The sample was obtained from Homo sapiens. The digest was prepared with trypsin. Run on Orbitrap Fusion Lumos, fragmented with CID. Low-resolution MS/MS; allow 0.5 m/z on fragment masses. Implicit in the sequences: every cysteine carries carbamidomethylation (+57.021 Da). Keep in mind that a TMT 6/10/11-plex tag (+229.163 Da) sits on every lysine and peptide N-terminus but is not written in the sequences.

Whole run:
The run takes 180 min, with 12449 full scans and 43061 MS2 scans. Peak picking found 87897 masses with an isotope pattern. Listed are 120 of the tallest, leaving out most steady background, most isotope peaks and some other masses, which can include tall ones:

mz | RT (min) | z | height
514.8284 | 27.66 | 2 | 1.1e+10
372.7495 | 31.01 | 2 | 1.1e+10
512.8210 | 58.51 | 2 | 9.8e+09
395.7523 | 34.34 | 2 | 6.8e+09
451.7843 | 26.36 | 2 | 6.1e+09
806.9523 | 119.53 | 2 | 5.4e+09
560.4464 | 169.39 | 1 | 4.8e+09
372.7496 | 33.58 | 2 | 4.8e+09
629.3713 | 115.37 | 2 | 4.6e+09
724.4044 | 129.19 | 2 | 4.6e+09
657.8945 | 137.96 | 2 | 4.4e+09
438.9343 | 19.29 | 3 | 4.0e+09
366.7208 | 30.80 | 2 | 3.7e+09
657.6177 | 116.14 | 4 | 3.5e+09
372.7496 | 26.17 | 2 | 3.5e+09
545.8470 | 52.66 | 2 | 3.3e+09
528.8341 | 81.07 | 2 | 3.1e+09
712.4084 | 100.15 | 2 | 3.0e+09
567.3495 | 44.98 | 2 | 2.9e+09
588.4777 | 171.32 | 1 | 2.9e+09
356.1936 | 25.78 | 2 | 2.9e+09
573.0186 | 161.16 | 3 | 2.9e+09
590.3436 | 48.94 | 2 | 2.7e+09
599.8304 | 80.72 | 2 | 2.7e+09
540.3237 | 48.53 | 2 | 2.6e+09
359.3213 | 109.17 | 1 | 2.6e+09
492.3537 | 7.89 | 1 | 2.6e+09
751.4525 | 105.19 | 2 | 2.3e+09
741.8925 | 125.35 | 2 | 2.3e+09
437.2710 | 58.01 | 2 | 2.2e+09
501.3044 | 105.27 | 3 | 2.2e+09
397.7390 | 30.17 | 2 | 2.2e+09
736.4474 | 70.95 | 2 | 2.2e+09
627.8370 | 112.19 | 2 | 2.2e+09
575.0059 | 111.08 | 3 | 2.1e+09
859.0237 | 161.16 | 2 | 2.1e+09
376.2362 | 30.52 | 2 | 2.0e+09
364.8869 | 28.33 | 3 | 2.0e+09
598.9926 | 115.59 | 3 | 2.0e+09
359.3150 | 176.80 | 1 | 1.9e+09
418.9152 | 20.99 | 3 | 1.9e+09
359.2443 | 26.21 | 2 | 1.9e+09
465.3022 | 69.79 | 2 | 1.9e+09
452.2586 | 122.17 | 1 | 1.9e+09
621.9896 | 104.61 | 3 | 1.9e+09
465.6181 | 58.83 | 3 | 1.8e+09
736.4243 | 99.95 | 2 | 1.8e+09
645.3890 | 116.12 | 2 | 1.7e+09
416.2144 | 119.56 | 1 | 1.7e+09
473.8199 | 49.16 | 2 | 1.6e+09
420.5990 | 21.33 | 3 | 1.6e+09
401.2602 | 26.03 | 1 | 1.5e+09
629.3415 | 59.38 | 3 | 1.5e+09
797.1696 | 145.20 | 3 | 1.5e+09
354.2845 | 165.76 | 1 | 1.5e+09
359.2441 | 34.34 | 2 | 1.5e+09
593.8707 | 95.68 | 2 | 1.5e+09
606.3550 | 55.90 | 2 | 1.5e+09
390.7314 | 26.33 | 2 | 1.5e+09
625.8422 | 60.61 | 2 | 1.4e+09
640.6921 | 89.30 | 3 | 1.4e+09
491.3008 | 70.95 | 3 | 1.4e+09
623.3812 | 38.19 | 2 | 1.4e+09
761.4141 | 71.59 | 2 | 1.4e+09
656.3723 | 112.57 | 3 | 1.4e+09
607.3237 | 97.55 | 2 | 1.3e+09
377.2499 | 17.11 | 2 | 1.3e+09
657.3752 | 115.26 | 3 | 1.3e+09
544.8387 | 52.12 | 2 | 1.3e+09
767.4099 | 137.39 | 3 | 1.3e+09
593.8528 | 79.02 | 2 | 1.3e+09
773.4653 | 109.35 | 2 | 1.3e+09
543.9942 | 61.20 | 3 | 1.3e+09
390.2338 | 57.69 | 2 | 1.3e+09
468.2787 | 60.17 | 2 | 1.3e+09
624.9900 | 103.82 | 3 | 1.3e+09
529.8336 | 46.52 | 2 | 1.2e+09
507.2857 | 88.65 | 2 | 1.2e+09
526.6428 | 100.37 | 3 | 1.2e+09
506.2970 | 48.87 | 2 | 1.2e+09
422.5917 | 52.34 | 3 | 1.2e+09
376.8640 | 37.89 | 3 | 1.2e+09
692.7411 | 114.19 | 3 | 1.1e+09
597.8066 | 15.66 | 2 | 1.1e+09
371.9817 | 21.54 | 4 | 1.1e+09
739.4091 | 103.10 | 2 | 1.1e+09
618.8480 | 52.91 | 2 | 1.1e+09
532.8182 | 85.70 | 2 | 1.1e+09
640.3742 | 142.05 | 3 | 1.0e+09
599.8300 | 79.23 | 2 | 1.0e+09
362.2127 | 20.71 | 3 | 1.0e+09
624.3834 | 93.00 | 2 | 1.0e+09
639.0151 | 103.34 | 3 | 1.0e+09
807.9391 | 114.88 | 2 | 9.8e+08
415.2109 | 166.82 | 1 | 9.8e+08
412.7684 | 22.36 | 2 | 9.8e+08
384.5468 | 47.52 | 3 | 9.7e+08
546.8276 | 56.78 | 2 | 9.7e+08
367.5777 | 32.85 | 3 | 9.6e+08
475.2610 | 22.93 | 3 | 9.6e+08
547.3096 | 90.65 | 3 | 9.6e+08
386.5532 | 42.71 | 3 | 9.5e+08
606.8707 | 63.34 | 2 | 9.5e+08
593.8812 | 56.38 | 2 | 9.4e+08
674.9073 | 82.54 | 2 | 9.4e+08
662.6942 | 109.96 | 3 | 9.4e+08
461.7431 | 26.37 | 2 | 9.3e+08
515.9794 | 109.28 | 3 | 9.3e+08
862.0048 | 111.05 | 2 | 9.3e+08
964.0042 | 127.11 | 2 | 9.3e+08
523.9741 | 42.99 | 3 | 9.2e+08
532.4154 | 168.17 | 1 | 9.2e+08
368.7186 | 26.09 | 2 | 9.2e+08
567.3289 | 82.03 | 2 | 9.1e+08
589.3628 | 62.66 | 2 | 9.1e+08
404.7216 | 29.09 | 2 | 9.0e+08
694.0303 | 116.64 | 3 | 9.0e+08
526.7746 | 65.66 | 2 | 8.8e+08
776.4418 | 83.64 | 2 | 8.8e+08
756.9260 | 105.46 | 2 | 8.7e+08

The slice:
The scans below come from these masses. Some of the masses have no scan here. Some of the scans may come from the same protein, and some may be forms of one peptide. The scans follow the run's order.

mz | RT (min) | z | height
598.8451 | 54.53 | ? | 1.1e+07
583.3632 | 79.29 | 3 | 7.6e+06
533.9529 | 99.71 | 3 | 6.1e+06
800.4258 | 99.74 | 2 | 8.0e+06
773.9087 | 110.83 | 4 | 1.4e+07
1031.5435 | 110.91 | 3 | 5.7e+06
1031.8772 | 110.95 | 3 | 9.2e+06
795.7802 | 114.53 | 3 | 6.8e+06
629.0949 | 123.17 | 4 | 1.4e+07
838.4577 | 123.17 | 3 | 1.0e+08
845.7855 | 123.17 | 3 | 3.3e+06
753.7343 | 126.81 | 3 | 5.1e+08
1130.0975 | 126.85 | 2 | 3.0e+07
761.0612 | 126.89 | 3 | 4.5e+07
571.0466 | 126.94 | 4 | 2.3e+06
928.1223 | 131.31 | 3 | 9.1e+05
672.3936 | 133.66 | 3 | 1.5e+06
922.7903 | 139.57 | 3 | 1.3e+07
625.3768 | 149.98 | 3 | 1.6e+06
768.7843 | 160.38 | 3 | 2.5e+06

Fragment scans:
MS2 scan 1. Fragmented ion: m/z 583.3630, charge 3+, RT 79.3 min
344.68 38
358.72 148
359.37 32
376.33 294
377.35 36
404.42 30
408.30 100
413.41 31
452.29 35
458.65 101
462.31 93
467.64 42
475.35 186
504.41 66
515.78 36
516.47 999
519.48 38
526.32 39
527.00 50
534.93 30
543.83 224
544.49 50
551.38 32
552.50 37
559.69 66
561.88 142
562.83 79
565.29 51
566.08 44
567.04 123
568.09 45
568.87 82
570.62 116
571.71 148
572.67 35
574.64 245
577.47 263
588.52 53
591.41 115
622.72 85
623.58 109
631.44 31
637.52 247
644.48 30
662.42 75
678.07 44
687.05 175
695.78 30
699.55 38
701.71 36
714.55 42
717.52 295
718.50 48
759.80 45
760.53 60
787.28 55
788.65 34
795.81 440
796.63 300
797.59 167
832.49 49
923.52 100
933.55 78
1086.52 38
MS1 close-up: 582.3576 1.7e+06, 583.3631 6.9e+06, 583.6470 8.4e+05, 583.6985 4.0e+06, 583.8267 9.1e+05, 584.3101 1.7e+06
Proposed sequence: KEVTDEIVK
Match confidence: 0.99
Ion assignments: 358.72 is b2++, 376.33 is y1, 377.35 is y1 isotope, 475.35 is y2, 516.47 is b5++, 577.47 is precursor-H2O+++, 588.52 is y3, 637.52 is b7++, 687.05 is b8++, 717.52 is y4, 718.50 is y4 isotope, 832.49 is y5, 933.55 is y6

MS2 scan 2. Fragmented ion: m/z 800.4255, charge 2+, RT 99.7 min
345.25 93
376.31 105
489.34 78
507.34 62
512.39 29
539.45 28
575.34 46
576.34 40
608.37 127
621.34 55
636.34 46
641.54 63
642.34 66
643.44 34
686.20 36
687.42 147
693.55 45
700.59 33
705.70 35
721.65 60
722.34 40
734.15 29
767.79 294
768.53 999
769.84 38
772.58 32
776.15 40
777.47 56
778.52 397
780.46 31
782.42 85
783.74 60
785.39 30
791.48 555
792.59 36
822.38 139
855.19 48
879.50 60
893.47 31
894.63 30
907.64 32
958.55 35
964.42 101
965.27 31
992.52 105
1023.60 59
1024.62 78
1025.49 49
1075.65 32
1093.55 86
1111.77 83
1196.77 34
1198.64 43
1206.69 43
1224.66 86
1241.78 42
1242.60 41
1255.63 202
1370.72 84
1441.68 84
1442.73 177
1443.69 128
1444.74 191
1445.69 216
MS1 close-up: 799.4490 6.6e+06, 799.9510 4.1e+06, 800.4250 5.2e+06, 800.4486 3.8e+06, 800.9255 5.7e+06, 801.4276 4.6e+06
Proposed sequence: DGSFGEGLTMK
Match confidence: 0.99
Ion assignments: 345.25 is b1, 376.31 is y1, 507.34 is y2, 608.37 is y3, 636.34 is b4, 778.52 is y5, 791.48 is precursor-H2O++, 822.38 is b6, 879.50 is b7, 907.64 is y6, 964.42 is y7, 965.27 is y7 isotope, 992.52 is b8, 1075.65 is b9-H2O, 1093.55 is b9, 1111.77 is y8, 1198.64 is y9, 1206.69 is b10-H2O, 1224.66 is b10, 1255.63 is y10

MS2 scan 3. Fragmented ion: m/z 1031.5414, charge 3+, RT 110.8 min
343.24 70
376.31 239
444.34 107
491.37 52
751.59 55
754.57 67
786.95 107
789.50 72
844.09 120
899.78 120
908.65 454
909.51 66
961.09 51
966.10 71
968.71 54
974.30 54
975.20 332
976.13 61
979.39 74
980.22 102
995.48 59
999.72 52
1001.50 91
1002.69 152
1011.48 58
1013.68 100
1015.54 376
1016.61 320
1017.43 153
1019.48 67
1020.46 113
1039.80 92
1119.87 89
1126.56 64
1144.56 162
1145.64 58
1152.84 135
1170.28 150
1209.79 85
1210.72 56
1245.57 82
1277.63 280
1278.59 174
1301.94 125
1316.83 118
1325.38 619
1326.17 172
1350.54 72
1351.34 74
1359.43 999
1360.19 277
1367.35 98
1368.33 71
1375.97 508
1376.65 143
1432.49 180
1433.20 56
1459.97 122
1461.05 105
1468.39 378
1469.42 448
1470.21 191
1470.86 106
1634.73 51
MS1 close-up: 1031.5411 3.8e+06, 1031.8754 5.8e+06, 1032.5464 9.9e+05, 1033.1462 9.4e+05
Proposed sequence: ITPNVTFCDENAKEPENALDK
Match confidence: 0.99
Ion assignments: 343.24 is b1, 376.31 is y1, 444.34 is b2, 491.37 is y2, 751.59 is y9++, 754.57 is b5, 786.95 is y10++, 789.50 is y5, 844.09 is y11++, 908.65 is y12++, 975.20 is b13++, 1002.69 is b7, 1015.54 is y7, 1039.80 is b14++, 1119.87 is y15++, 1126.56 is y8-H2O, 1144.56 is y8, 1152.84 is b16++, 1170.28 is y16++, 1209.79 is b17++, 1245.57 is b18++, 1277.63 is b9, 1278.59 is b9 isotope, 1301.94 is b19++, 1325.38 is y19++, 1359.43 is b20++, 1375.97 is y20++

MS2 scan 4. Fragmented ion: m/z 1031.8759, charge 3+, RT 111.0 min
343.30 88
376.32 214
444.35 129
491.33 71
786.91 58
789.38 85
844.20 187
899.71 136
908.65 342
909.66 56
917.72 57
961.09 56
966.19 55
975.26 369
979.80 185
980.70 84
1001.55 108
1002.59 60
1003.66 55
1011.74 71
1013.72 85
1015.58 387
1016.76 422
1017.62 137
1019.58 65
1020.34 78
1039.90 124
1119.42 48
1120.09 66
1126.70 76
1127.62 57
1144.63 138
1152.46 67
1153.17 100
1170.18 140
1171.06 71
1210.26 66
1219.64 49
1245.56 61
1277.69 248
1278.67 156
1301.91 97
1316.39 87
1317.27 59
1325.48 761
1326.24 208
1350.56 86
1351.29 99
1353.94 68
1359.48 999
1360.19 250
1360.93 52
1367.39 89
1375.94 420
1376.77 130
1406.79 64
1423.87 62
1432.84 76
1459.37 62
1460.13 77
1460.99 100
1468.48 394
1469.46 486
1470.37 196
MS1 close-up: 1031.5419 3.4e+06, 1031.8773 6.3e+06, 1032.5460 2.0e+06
Proposed sequence: ITPNVTFCDENAKEPENALDK as its M+1 isotope
Match confidence: 0.80
Alternative assignments: ITPN[Deamidated]VTFCDENAKEPENALDK (0.15)
The extra dalton could be deamidation or an isotope peak.
Ion assignments for the first candidate: 343.30 is b1, 376.32 is y1, 444.35 is b2, 491.33 is y2, 786.91 is y10++, 789.38 is y5, 844.20 is y11++, 899.71 is y12-H2O++, 908.65 is y12++, 975.26 is b13++, 1015.58 is y7, 1039.90 is b14++, 1126.70 is y8-H2O, 1144.63 is y8, 1170.18 is y16++, 1219.64 is y17++, 1277.69 is b9, 1278.67 is b9 isotope, 1301.91 is b19++, 1316.39 is y19-H2O++, 1325.48 is y19++, 1359.48 is b20++, 1375.94 is y20++, 1406.79 is b10

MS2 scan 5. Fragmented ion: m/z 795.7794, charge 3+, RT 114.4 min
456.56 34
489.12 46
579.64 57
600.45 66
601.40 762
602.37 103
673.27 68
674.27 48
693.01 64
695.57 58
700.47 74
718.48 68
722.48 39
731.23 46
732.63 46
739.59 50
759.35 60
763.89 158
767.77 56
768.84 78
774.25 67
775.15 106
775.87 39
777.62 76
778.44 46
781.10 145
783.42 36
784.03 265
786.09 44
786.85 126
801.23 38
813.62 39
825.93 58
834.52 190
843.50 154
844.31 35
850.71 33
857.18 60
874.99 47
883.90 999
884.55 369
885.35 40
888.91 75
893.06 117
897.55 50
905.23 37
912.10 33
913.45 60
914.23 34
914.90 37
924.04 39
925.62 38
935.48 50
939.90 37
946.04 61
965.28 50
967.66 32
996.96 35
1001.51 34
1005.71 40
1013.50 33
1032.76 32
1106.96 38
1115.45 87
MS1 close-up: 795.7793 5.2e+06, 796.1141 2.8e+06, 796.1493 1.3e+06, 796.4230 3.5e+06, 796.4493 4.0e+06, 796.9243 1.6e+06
Proposed sequence: LLN[Deamidated]GPGDVETGTSITVPQK
Match confidence: 0.75
Ion assignments: 601.40 is y3, 602.37 is y3 isotope, 700.47 is y4, 784.03 is b14-H2O++, 834.52 is b15-H2O++, 843.50 is b15++, 883.90 is b16-H2O++, 893.06 is b16++

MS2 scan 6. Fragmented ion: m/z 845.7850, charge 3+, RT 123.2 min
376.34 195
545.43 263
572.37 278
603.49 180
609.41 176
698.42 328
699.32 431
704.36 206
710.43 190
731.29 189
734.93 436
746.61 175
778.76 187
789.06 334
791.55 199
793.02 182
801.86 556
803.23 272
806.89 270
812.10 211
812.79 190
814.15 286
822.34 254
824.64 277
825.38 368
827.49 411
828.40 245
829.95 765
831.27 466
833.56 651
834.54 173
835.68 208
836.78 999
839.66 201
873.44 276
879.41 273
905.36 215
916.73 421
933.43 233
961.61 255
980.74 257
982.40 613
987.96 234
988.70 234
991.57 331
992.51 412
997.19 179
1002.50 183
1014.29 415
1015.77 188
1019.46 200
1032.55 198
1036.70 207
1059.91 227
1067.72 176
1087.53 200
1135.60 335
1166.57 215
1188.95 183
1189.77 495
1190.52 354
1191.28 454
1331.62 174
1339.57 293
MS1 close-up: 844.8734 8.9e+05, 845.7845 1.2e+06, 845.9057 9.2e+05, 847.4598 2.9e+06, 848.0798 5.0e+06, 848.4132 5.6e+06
Proposed sequence: VQDTSNTGLGEDIIHQLSK and a sodium ion in place of a proton (+21.982 Da), position not fixed by the fragments
Match confidence: 0.90
Ion assignments: 376.34 is y1, 572.37 is b3, 704.36 is y4, 734.93 is b12++, 791.55 is b13++, 831.27 is y13++, 916.73 is b15++, 980.74 is b16++, 982.40 is y16++, 1032.55 is b8, 1067.72 is y7, 1331.62 is b11

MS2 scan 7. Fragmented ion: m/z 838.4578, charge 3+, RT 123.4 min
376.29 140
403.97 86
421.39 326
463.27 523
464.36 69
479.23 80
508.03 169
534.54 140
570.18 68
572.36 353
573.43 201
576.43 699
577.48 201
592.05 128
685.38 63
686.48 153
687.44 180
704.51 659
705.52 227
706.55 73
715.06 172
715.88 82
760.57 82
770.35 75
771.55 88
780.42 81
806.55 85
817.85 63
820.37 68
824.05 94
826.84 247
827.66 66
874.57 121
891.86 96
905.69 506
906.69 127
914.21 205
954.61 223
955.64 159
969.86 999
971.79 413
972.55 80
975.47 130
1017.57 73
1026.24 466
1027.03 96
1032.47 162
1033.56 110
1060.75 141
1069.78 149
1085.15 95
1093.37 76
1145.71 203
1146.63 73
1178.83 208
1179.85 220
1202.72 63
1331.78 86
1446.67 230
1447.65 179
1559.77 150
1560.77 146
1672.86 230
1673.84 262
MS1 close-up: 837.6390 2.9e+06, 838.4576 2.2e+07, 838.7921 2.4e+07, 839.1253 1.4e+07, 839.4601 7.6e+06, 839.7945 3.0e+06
Relative to scan 6, this peptide measures about 21.98 Da lighter. Recurring here: that scan's b3, b8, b11, y1 and y4. Shifted by that mass, divided by the ion's charge: scan 6's b13++ to 780.42, b15++ to 905.69, b16++ to 969.86, y13++ to 820.37, y16++ to 971.79.
Proposed sequence: VQDTSNTGLGEDIIHQLSK
Match confidence: 0.99
Ion assignments: 376.29 is y1, 421.39 is y5++, 463.27 is y2, 464.36 is y2 isotope, 534.54 is y7++, 572.36 is b3, 576.43 is y3, 577.48 is y3 isotope, 592.05 is y8++, 685.38 is y10++, 686.48 is y4-H2O or y17+++, 687.44 is y4-NH3, 704.51 is y4, 705.52 is y4 isotope, 715.06 is b12-H2O++, 760.57 is b5, 770.35 is y12++, 771.55 is b13-H2O++, 780.42 is b13++, 820.37 is y13++, 874.57 is b6, 905.69 is b15++, 954.61 is y6, 955.64 is y6 isotope, 969.86 is b16++, 971.79 is y16++, 975.47 is b7, 1026.24 is b17++, 1032.47 is b8, 1033.56 is b8 isotope, 1060.75 is b18-H2O++, 1069.78 is b18++, 1093.37 is y18++, 1145.71 is b9, 1146.63 is b9 isotope, 1202.72 is b10, 1331.78 is b11, 1446.67 is b12, 1447.65 is b12 isotope, 1559.77 is b13, 1560.77 is b13 isotope, 1672.86 is b14, 1673.84 is b14 isotope

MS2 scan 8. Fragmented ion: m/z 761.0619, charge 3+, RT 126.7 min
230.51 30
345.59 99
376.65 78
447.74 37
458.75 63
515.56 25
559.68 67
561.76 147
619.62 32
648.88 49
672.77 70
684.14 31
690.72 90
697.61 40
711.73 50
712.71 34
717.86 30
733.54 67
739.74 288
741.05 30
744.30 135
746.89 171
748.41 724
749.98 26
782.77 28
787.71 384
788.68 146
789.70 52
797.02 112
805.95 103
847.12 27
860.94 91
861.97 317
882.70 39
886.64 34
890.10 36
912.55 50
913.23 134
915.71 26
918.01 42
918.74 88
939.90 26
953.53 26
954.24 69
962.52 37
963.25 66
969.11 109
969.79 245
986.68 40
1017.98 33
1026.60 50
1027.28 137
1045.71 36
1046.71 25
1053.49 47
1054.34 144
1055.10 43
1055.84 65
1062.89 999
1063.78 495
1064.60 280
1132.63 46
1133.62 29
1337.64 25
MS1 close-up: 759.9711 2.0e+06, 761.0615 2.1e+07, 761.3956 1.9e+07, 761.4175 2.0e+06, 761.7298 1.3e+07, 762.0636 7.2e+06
Proposed sequence: DLTLDQAYSYAVENAK and a sodium ion in place of a proton (+21.982 Da), position not fixed by the fragments
Match confidence: 0.90
Ion assignments: 345.59 is b1, 376.65 is y1, 447.74 is y2, 559.68 is b3, 561.76 is y3, 672.77 is b4, 684.14 is y10++, 787.71 is b5, 788.68 is b5 isotope, 882.70 is y6, 915.71 is b6, 986.68 is b7, 1045.71 is y7, 1046.71 is y7 isotope

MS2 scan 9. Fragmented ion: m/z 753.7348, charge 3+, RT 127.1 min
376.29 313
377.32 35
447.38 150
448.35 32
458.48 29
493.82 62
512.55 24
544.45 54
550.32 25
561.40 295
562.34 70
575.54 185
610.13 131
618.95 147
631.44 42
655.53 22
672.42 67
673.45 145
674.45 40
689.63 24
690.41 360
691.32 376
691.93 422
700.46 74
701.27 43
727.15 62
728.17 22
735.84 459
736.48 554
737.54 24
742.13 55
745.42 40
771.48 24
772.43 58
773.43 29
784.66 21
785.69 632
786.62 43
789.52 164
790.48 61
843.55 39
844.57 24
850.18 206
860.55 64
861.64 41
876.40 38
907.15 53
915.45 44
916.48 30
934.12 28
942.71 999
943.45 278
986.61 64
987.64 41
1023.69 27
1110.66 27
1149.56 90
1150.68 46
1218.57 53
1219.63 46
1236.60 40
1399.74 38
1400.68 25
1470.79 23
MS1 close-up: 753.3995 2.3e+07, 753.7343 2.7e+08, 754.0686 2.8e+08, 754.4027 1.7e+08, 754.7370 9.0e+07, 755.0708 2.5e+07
Against scan 8, the neutral mass is about 21.98 Da lighter. Shared peaks include scan 8's b6, b7, y1, y2 and y3. Moved by the same mass: scan 8's y6 to 860.55, y7 to 1023.69.
Proposed sequence: DLTLDQAYSYAVENAK
Match confidence: 0.99
Ion assignments: 376.29 is y1, 377.32 is y1 isotope, 447.38 is y2, 448.35 is y2 isotope, 544.45 is y3-NH3, 561.40 is y3, 562.34 is y3 isotope, 575.54 is b8++, 610.13 is b9-H2O++, 618.95 is b9++, 690.41 is y4, 691.32 is b10-H2O++, 700.46 is b10++, 735.84 is b11++, 771.48 is y5-H2O, 785.69 is b12++, 789.52 is y5, 790.48 is y5 isotope, 843.55 is y6-NH3, 844.57 is y6-NH3 isotope, 850.18 is b13++, 860.55 is y6, 861.64 is y6 isotope, 907.15 is b14++, 915.45 is b6, 916.48 is b6 isotope, 942.71 is b15++, 986.61 is b7, 987.64 is b7 isotope, 1023.69 is y7, 1110.66 is y8, 1149.56 is b8, 1150.68 is b8 isotope, 1236.60 is b9, 1399.74 is b10, 1400.68 is b10 isotope, 1470.79 is b11

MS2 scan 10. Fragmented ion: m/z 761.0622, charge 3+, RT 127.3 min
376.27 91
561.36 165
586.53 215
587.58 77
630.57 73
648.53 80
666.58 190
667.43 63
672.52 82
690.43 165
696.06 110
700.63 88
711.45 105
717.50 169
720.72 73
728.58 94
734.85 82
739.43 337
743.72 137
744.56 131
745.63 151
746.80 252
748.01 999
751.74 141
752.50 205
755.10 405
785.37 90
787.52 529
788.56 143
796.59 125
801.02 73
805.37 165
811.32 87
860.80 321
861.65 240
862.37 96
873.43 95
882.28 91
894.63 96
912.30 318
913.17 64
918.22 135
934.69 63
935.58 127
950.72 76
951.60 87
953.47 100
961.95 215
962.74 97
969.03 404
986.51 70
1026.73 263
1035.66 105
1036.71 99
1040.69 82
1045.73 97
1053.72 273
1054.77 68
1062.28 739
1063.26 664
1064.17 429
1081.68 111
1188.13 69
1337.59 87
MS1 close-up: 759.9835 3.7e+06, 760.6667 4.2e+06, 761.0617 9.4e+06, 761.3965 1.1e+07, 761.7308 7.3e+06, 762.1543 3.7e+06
Same precursor as scan 8. The peaks in common include scan 8's b4, b5, b7, y1, y3, y6 and y7.
Proposed sequence: DLTLDQAYSYAVENAK + a sodium ion in place of a proton (+21.982 Da) (site open)
Match confidence: 0.90
Ion assignments: 376.27 is y1, 561.36 is y3, 648.53 is y9++, 672.52 is b4, 700.63 is b10++, 748.01 is y11++, 755.10 is precursor-H2O+++, 785.37 is b12++, 787.52 is b5, 788.56 is b5 isotope, 805.37 is y12++, 811.32 is y5, 860.80 is b13++, 862.37 is y13++, 882.28 is y6, 912.30 is y14++, 918.22 is b14++, 953.47 is b15++, 969.03 is y15++, 986.51 is b7, 1045.73 is y7

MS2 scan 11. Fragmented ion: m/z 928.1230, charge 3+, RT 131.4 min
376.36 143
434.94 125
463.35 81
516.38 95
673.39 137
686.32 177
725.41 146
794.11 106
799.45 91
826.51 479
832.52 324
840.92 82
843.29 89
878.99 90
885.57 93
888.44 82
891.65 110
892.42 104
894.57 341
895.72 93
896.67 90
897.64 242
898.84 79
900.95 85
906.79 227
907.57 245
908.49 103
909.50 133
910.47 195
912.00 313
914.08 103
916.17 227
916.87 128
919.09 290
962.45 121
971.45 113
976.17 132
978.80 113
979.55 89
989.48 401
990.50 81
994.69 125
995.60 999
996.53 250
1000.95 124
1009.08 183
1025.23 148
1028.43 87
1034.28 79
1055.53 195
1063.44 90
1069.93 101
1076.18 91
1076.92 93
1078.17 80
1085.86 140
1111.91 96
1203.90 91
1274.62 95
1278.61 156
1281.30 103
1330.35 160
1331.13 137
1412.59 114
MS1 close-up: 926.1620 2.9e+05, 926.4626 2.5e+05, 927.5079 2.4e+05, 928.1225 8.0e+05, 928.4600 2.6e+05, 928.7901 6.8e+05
Proposed sequence: FNLDLYPDATEGDLYTDM[Oxidation]SK
Match confidence: 0.99
Ion assignments: 376.36 is y1, 463.35 is y2, 725.41 is y4, 826.51 is y5, 832.52 is b5, 840.92 is b13++, 888.44 is b14-H2O++, 894.57 is y14++, 897.64 is b14++, 976.17 is y15++, 989.48 is y6, 990.50 is y6 isotope, 995.60 is b6, 996.53 is b6 isotope, 1078.17 is b17-H2O++, 1203.90 is y19++ or b19++, 1274.62 is y9, 1278.61 is b9

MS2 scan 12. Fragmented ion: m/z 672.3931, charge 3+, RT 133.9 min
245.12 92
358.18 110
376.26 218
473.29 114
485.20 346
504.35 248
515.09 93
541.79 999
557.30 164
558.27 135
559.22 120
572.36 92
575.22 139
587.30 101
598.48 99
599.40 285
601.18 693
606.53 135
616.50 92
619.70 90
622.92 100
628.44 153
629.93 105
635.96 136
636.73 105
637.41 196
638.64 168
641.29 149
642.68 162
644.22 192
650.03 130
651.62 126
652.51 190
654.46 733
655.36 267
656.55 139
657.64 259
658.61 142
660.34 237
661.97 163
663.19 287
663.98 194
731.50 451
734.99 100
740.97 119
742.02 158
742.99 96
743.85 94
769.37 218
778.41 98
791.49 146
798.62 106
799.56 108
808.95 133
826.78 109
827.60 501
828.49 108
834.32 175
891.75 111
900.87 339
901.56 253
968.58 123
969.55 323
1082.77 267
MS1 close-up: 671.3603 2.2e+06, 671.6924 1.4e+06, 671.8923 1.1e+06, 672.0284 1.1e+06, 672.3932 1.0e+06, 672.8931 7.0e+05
Proposed sequence: no peptide assigned

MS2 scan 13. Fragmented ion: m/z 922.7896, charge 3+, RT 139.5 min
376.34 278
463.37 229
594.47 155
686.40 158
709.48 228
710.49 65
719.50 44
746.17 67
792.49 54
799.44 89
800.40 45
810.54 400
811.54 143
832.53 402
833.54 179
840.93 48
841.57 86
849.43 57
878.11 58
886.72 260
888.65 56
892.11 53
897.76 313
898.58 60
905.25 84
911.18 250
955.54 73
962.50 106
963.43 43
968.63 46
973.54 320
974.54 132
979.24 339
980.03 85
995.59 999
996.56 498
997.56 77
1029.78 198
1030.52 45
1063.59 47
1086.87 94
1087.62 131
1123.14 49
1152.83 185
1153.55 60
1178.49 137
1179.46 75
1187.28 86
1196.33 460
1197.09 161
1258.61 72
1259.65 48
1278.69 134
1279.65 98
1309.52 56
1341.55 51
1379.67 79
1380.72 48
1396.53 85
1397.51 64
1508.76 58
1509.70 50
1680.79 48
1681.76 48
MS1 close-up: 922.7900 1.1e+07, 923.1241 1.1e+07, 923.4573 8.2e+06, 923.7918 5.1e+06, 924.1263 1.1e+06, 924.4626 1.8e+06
Compared with scan 11, the neutral mass is about 16.00 Da lighter. The peaks in common include that scan's b5, b6, b9, b13++, b14++, y1 and y2. Moved by the same mass, divided by the ion's charge: scan 11's y4 to 709.48, y5 to 810.54, y6 to 973.54, y9 to 1258.61, y14++ to 886.72.
Proposed sequence: FNLDLYPDATEGDLYTDMSK
Match confidence: 0.99
Ion assignments: 376.34 is y1, 463.37 is y2, 594.47 is y3, 709.48 is y4, 710.49 is y4 isotope, 719.50 is b4, 792.49 is y5-H2O, 810.54 is y5, 811.54 is y5 isotope, 832.53 is b5, 833.54 is b5 isotope, 840.93 is b13++, 886.72 is y14++, 888.65 is b14-H2O++, 897.76 is b14++, 955.54 is y6-H2O, 973.54 is y6, 974.54 is y6 isotope, 979.24 is b15++, 995.59 is b6, 996.56 is b6 isotope, 1029.78 is b16++, 1152.83 is b18++, 1187.28 is b19-H2O++ or y19-NH3++, 1196.33 is b19++, 1258.61 is y9, 1259.65 is y9 isotope, 1278.69 is b9, 1279.65 is b9 isotope, 1379.67 is b10, 1380.72 is b10 isotope, 1508.76 is b11, 1509.70 is b11 isotope, 1680.79 is b13, 1681.76 is b13 isotope

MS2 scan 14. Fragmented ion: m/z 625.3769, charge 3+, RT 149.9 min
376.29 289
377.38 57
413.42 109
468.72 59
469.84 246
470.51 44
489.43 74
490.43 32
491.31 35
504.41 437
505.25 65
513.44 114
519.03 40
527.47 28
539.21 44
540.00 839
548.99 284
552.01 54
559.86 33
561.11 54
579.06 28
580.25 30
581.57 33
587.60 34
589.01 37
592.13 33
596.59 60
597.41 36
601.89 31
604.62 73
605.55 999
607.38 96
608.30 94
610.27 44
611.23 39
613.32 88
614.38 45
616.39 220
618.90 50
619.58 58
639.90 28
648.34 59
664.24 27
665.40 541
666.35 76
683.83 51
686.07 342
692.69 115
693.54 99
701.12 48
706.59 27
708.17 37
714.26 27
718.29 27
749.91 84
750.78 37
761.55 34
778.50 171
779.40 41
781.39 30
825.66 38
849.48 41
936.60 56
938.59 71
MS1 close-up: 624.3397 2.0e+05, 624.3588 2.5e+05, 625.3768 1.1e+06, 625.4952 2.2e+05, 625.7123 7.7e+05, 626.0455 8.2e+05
Proposed sequence: VVVVQAISALCQ[Deamidated]K
Match confidence: 0.99
Ion assignments: 376.29 is y1, 377.38 is y1 isotope, 413.42 is b6++, 469.84 is b7++, 504.41 is b8-H2O++, 513.44 is b8++, 527.47 is b3, 540.00 is b9-H2O++, 548.99 is b9++, 605.55 is b10++, 648.34 is y3-NH3, 665.40 is y3, 666.35 is y3 isotope, 749.91 is b12++, 778.50 is y4, 779.40 is y4 isotope, 849.48 is y5, 936.60 is y6, 938.59 is b7

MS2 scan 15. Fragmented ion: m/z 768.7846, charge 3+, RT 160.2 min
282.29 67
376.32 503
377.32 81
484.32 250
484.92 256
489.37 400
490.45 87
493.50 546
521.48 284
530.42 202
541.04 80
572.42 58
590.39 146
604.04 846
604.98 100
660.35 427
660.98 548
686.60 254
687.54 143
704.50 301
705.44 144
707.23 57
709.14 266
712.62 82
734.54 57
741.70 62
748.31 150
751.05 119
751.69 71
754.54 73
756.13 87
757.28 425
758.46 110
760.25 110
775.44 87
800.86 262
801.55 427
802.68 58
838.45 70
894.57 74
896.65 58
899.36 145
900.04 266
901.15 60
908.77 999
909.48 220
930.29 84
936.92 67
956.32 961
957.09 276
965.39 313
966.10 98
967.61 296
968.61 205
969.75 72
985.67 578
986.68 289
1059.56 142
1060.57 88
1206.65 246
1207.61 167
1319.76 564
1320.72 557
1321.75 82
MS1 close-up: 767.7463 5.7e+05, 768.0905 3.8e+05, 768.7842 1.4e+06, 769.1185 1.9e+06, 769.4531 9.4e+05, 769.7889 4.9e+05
Proposed sequence: LGFFTTYFLPLANTLK
Match confidence: 0.99
Ion assignments: 376.32 is y1, 377.32 is y1 isotope, 489.37 is y2, 490.45 is y2 isotope, 493.50 is y7++, 541.04 is y8-H2O++, 572.42 is y3-H2O, 590.39 is y3, 604.04 is b8++, 660.35 is b9++, 704.50 is y4, 705.44 is y4 isotope, 709.14 is b10++, 775.44 is y5, 800.86 is b12++, 896.65 is b6, 908.77 is b14++, 956.32 is b15-H2O++, 965.39 is b15++, 967.61 is y7-H2O, 985.67 is y7, 986.68 is y7 isotope, 1059.56 is b7, 1060.57 is b7 isotope, 1206.65 is b8, 1207.61 is b8 isotope, 1319.76 is b9, 1320.72 is b9 isotope

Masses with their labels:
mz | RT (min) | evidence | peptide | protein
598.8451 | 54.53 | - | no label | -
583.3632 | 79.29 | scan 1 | KEVTDEIVK | WARS1
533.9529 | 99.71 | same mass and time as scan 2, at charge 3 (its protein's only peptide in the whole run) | DGSFGEGLTMK | TTC7A (rests on one peptide)
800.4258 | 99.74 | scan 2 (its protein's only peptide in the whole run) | DGSFGEGLTMK | TTC7A (rests on one peptide)
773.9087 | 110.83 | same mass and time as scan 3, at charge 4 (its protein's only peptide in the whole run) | ITPNVTFCDENAKEPENALDK | TEFM (rests on one peptide)
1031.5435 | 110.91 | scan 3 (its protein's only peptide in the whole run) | ITPNVTFCDENAKEPENALDK | TEFM (rests on one peptide)
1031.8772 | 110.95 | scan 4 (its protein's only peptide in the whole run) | ITPNVTFCDENAKEPENALDK as its M+1 isotope (uncertain) | TEFM (rests on one peptide)
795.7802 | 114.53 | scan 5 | LLN[Deamidated]GPGDVETGTSITVPQK (uncertain) | TMEM165, if the peptide is right
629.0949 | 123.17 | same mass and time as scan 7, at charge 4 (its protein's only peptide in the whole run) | VQDTSNTGLGEDIIHQLSK | WDR75 (rests on one peptide)
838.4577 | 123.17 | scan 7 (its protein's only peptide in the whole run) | VQDTSNTGLGEDIIHQLSK | WDR75 (rests on one peptide)
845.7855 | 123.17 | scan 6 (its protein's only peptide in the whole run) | VQDTSNTGLGEDIIHQLSK and a sodium ion in place of a proton (+21.982 Da), position not fixed by the fragments | WDR75 (rests on one peptide)
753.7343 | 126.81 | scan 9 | DLTLDQAYSYAVENAK | WARS1
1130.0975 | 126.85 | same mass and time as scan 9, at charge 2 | DLTLDQAYSYAVENAK | WARS1
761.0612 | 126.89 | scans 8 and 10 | DLTLDQAYSYAVENAK plus a sodium ion in place of a proton (+21.982 Da), site not determined | WARS1
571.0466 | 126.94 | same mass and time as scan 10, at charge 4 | DLTLDQAYSYAVENAK with a sodium ion in place of a proton (+21.982 Da) (unlocalised) | WARS1
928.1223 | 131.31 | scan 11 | FNLDLYPDATEGDLYTDM[Oxidation]SK | VPS13C
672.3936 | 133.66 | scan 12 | no label | -
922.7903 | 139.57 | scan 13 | FNLDLYPDATEGDLYTDMSK | VPS13C
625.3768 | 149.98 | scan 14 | VVVVQAISALCQ[Deamidated]K | COPG1 (or a close relative)
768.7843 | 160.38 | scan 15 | LGFFTTYFLPLANTLK | RRP12

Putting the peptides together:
- Scans 1, 8, 9 and 10: 2 peptides of Tryptophan--tRNA ligase, cytoplasmic (WARS1, P23381). These scans cover residues 205-220 and 450-458 of its 471 residues.